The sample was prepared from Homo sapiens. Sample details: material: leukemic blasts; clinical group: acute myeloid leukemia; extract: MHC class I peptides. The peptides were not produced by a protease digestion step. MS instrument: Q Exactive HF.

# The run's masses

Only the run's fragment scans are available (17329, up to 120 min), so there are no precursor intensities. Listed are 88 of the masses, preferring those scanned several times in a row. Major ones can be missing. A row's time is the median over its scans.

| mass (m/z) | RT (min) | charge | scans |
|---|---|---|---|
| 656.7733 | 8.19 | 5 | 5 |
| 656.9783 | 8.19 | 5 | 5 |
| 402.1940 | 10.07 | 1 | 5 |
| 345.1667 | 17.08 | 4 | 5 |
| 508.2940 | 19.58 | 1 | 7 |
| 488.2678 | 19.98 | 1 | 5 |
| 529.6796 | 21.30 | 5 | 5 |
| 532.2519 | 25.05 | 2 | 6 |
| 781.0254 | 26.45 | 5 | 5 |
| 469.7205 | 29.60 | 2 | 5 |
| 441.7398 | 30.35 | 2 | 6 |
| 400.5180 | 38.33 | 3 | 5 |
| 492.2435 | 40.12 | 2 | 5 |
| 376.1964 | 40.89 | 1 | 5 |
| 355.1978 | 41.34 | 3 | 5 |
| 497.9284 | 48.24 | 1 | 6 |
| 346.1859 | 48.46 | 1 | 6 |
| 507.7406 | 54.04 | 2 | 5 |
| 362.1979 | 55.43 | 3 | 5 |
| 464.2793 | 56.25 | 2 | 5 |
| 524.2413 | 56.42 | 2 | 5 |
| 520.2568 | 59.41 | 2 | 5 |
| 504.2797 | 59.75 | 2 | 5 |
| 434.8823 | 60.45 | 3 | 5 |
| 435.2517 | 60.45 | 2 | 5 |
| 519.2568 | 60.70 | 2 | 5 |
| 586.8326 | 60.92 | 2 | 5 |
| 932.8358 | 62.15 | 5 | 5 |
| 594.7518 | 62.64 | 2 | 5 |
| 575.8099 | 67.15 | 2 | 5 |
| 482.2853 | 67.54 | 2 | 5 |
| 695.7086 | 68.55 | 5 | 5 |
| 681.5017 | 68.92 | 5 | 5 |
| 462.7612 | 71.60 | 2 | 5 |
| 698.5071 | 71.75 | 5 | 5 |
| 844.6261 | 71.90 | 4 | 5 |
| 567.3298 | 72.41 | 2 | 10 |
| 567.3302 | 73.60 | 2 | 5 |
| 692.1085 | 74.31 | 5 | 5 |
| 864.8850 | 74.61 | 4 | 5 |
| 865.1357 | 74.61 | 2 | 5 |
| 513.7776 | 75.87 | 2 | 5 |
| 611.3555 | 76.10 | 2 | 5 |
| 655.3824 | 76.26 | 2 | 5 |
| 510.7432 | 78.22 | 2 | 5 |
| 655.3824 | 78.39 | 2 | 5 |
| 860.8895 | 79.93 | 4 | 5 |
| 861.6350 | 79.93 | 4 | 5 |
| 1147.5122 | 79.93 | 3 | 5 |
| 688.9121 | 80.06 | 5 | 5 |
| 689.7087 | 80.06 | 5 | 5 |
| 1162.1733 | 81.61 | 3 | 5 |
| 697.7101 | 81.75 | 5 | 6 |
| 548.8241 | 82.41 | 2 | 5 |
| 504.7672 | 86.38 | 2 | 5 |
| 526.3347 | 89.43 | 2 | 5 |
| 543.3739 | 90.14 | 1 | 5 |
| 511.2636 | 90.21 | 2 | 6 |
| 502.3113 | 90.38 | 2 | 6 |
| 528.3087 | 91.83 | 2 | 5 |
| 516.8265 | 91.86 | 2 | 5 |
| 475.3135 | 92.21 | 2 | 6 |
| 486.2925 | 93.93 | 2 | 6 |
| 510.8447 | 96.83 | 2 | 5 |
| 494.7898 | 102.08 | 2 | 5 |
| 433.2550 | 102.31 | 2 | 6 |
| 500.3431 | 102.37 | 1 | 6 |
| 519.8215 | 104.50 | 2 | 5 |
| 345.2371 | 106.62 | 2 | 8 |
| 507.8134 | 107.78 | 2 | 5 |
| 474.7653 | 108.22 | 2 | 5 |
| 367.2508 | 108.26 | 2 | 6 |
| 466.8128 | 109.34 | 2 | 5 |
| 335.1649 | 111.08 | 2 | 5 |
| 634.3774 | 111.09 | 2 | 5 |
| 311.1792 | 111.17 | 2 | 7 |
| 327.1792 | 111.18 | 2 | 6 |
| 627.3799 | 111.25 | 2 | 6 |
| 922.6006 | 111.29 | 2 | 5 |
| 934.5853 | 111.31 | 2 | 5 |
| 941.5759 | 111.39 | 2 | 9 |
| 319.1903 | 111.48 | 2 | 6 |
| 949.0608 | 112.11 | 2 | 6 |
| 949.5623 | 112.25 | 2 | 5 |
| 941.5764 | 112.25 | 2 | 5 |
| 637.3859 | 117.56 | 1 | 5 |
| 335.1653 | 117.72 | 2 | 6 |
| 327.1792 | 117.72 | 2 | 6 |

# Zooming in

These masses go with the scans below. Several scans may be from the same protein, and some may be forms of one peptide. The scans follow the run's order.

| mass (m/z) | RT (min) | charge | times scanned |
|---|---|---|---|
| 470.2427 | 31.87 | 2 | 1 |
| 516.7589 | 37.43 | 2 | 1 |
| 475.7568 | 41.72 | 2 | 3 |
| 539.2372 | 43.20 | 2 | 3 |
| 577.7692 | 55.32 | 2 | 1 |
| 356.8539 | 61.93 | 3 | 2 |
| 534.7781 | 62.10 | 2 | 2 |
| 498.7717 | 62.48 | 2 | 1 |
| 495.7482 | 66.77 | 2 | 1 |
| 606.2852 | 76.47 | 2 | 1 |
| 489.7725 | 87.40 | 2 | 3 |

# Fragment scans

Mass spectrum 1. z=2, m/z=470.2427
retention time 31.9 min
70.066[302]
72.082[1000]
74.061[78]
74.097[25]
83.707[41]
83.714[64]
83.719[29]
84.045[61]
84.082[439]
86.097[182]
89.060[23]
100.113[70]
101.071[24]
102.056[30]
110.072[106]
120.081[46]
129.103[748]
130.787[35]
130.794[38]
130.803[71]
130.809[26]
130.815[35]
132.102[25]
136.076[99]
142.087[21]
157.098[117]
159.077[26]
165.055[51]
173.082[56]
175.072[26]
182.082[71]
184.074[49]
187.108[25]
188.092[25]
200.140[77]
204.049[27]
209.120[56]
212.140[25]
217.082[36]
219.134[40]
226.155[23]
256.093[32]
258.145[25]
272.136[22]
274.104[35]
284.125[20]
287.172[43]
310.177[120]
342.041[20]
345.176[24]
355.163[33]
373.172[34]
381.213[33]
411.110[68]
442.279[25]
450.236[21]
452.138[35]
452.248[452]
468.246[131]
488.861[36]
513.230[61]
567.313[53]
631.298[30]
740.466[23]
Shortlist:
1) VGTDVSAKY [0.99]
Interpreted peaks: imm. V (72.082), a2 (129.103), imm. K-NH3 (84.082), y4 (468.246), y2 (310.177), b2 (157.098), imm. Y (136.076), imm. T (74.061), AK internal (200.140), y1 (182.082), y5 (567.313), SAK internal (287.172), TD internal (217.082), GTD internal (274.104), b4 (373.172), y3 (381.213), b4-H2O (355.163), GTD-H2O internal (256.093), GT internal (159.077), b3 (258.145), VS internal (187.108), a4 (345.176), y4-H2O (450.236)

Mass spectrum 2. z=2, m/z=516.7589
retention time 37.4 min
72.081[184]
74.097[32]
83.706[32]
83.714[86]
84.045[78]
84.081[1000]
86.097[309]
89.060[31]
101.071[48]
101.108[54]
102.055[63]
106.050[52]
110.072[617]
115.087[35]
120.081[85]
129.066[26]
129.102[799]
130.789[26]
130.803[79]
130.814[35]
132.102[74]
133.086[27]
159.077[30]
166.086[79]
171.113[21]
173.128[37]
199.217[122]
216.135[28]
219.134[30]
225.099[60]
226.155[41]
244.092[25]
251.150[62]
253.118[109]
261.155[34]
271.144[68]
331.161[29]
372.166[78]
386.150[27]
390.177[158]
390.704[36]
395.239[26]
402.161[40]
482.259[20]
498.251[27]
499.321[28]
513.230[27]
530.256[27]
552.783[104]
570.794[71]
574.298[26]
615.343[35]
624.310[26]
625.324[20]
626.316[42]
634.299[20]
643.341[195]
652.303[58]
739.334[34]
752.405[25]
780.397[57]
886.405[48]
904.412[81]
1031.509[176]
Shortlist:
1) KSDQALHSF [0.99]
Interpreted peaks: imm. K-NH3 (84.081), imm. H (110.072), imm. L/I (86.097), b6 (643.341), y3 (390.177), y2 (253.118), imm. F (120.081), y8 (904.412), y1 (166.086), imm. Q-NH3 (84.045), y3-H2O (372.166), b7 (780.397), a1 (101.108), imm. Q (101.071), y8-H2O (886.405), b6-NH3 (626.316), SDQA internal (402.161), b7²⁺ (390.704), a6 (615.343), b3 (331.161), b2 (216.135), b5 (530.256), b5-NH3 (513.230), y5 (574.298), a7 (752.405), b6-H2O (625.324)

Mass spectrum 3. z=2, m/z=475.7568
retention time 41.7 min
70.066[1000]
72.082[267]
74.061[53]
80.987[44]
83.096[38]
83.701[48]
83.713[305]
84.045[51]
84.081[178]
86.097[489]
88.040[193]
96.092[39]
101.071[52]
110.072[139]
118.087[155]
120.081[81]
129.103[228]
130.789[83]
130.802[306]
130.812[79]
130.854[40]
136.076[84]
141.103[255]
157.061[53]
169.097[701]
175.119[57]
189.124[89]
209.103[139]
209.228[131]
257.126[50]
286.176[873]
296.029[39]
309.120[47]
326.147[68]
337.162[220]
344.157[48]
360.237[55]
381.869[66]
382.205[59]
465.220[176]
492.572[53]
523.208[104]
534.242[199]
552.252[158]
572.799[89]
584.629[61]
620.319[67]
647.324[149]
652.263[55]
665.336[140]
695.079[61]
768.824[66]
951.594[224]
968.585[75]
Shortlist:
1) AHQQSIPAV [0.99]
Interpreted peaks: imm. P (70.066), y3 (286.176), PA internal (169.097), imm. L/I (86.097), imm. V (72.082), PA-CO internal (141.103), b3 (337.162), b5-H2O (534.242), b4 (465.220), b5 (552.252), y1 (118.087), b6-H2O (647.324), b6 (665.336), b2 (209.103), imm. H (110.072), y2 (189.124), QQS-H2O internal (326.147), imm. Q (101.071), imm. Q-NH3 (84.045), QQ internal (257.126), QQS internal (344.157)

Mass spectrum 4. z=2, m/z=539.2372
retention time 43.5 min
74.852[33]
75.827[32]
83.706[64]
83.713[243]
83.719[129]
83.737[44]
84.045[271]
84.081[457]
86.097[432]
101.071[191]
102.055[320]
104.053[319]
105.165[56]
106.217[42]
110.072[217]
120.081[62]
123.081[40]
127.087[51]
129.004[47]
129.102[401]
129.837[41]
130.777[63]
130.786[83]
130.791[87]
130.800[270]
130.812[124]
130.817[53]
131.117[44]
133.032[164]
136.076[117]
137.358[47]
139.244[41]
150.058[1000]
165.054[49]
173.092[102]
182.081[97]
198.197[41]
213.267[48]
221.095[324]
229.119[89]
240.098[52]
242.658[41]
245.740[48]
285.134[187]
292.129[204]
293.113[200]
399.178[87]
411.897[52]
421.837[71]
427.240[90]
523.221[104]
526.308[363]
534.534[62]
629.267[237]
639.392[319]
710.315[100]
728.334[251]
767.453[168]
Shortlist:
1) FHNTEVEAM [0.99]
Interpreted peaks: y1 (150.058), y2 (221.095), imm. E (102.055), imm. M (104.053), imm. E-H2O (84.045), b6 (728.334), b5 (629.267), imm. H (110.072), b2 (285.134), b3 (399.178), imm. F (120.081)

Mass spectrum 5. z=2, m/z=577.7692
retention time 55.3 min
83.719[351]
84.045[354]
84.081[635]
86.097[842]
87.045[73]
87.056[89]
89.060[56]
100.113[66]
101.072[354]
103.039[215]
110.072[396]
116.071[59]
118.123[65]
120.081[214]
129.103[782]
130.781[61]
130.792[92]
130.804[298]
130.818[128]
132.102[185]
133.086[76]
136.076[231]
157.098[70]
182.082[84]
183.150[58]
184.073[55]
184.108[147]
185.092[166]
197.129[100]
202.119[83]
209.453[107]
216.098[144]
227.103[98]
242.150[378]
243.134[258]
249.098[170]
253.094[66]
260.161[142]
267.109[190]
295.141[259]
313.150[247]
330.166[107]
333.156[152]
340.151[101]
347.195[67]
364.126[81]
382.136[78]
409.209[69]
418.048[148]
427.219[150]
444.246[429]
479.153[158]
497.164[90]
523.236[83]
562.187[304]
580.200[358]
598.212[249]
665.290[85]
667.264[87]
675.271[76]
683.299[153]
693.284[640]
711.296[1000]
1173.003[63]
Shortlist:
1) EHDDTLPSQL [0.99]
Interpreted peaks: b6 (711.296), imm. L/I (86.097), b6-H2O (693.284), y4 (444.246), imm. H (110.072), y2-H2O (242.150), b5-H2O (580.200), imm. E-H2O (84.045), imm. Q (101.072), PSQ-H2O internal (295.141), y2-NH3 (243.134), b5 (598.212), PSQ internal (313.150), b2 (267.109), y1 (132.102), b2-H2O (249.098), PS internal (185.092), b4-H2O (479.153), a6 (683.299), y4-NH3 (427.219), SQ internal (216.098), y2 (260.161), y3-NH3 (330.166), b4 (497.164), b3-H2O (364.126), b3 (382.136), PS-CO internal (157.098), y3 (347.195), HD internal (253.094)

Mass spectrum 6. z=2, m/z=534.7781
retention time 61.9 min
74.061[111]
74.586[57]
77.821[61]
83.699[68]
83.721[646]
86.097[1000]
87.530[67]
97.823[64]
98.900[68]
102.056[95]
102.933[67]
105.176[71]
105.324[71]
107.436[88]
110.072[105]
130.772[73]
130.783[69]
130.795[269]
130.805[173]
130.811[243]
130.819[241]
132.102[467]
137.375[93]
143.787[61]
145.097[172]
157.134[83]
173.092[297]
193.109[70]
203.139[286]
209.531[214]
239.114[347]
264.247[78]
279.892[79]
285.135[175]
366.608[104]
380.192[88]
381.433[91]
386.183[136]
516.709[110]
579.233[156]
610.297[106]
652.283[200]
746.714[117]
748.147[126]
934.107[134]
Shortlist:
1) THFHELTAL [0.99]
Interpreted peaks: imm. L/I (86.097), y1 (132.102), b2 (239.114), y2 (203.139), b5 (652.283), b3 (386.183), a1 (74.061), imm. H (110.072), imm. E (102.056), HEL internal (380.192)

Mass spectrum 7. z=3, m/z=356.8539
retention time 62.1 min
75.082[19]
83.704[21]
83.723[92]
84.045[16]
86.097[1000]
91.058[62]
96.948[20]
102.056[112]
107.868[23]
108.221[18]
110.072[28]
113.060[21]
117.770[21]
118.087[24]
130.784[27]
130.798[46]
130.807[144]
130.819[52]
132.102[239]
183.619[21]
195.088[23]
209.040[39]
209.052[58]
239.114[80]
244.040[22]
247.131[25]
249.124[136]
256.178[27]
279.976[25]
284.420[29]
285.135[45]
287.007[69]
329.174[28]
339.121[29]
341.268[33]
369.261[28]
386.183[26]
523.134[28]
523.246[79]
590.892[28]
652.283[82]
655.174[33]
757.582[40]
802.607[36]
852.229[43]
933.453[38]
Same neutral mass as scan 6, in a different charge state and at about the same time. Recurring here: scan 6's b2, b3, b5 and y1.
Shortlist:
1) THFHELTAL [0.99]
Interpreted peaks: imm. L/I (86.097), y1 (132.102), imm. E (102.056), b5 (652.283), b2 (239.114), b4 (523.246), HF internal (285.135), imm. H (110.072), b3 (386.183), imm. E-H2O (84.045)

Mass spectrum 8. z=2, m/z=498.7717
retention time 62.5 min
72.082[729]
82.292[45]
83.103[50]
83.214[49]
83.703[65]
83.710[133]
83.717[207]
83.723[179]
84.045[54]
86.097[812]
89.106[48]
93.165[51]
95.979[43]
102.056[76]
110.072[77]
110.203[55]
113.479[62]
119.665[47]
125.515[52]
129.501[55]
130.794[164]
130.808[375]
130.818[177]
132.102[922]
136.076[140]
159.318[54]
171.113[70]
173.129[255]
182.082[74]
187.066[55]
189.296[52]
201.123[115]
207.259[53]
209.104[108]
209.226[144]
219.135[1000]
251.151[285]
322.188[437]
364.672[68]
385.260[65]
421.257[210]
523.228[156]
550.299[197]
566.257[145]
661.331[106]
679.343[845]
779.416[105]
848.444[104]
Shortlist:
1) IHAVEEVSL [0.99]
Interpreted peaks: y2 (219.135), y1 (132.102), b6 (679.343), imm. L/I (86.097), imm. V (72.082), b3 (322.188), b2 (251.151), b4 (421.257), b5 (550.299), y2-H2O (201.123), HA internal (209.104), b6-H2O (661.331), imm. H (110.072), imm. E (102.056), AV internal (171.113), imm. E-H2O (84.045)

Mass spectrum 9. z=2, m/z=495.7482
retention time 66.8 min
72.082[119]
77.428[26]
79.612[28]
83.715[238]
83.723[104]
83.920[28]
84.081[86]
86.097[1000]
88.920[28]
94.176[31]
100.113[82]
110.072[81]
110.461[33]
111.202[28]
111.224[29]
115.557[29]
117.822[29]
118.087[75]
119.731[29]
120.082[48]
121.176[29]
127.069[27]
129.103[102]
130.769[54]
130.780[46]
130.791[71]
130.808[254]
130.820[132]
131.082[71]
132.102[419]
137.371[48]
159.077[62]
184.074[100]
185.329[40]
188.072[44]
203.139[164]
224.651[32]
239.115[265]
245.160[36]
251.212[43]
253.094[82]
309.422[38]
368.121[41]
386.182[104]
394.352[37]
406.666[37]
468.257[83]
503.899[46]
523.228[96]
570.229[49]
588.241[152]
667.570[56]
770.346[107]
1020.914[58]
Shortlist:
1) THFSDISAL [0.99]
Interpreted peaks: imm. L/I (86.097), y1 (132.102), b2 (239.115), y2 (203.139), b5 (588.241), b7-H2O (770.346), b3 (386.182), imm. H (110.072), SA-CO internal (131.082), SA internal (159.077), b5-H2O (570.229), imm. F (120.082)

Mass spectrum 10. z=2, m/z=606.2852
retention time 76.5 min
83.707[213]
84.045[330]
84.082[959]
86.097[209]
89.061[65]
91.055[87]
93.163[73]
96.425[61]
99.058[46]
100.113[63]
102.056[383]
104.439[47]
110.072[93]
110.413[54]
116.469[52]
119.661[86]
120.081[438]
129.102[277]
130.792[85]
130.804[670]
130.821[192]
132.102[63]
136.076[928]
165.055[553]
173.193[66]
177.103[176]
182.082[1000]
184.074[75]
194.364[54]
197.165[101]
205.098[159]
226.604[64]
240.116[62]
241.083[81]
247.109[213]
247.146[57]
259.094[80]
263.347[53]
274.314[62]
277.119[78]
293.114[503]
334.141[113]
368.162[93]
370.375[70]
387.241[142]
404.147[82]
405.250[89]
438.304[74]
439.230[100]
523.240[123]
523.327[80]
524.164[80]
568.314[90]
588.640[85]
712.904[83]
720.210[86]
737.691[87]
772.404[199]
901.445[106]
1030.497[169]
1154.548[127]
Shortlist:
1) KYLYGFEEY [0.99]
Interpreted peaks: y1 (182.082), imm. K-NH3 (84.082), imm. Y (136.076), y2-H2O (293.114), imm. F (120.081), imm. E (102.056), imm. E-H2O (84.045), imm. L/I (86.097), b6 (772.404), b8 (1030.497), b3-H2O (387.241), GFE internal (334.141), b7 (901.445), YGF internal (368.162), b4 (568.314), b3 (405.250)

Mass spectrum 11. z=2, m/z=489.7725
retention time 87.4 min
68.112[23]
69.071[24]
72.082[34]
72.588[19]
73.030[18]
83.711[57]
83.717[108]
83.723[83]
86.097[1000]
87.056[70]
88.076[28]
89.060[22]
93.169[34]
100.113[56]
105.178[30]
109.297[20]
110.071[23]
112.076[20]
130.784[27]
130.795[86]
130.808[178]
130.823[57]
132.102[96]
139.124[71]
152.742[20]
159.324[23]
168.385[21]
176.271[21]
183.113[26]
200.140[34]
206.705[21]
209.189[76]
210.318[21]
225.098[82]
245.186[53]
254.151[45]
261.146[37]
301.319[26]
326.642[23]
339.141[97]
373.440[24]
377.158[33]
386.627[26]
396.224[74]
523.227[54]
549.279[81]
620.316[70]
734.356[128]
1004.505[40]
Shortlist:
1) SHNPLANIL [0.99]
Interpreted peaks: imm. L/I (86.097), b7 (734.356), b3 (339.141), y1 (132.102), b2 (225.098), b5 (549.279), NPLA internal (396.224), b6 (620.316), imm. N (87.056), y2 (245.186), imm. H (110.071)

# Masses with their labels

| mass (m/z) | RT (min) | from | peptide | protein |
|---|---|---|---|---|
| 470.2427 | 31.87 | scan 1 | VGTDVSAKY | ARID4B (or a close relative) |
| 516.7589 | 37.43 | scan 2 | KSDQALHSF | LY75 |
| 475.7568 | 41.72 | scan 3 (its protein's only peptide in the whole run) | AHQQSIPAV | ATP6V1F (rests on one peptide) |
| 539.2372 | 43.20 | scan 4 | FHNTEVEAM | CTR9 |
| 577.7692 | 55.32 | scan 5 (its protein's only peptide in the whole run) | EHDDTLPSQL | STK4 (rests on one peptide) |
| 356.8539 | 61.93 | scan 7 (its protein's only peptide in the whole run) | THFHELTAL | MSH2 (rests on one peptide) |
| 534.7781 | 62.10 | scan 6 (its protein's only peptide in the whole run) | THFHELTAL | MSH2 (rests on one peptide) |
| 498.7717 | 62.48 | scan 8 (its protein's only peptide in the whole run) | IHAVEEVSL | LRP5 (rests on one peptide) |
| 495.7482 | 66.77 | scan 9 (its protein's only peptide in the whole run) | THFSDISAL | NGDN (rests on one peptide) |
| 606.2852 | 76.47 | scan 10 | KYLYGFEEY | ARID4B (or a close relative) |
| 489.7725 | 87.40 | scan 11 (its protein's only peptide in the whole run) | SHNPLANIL | RPRD2 (rests on one peptide) |

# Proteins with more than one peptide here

- Scans 1 and 10: 2 peptides of AT-rich interactive domain-containing protein 4B (ARID4B, Q4LE39). These scans cover residues 12-20 and 388-396 of its 1312 residues. Each could also come from a close relative.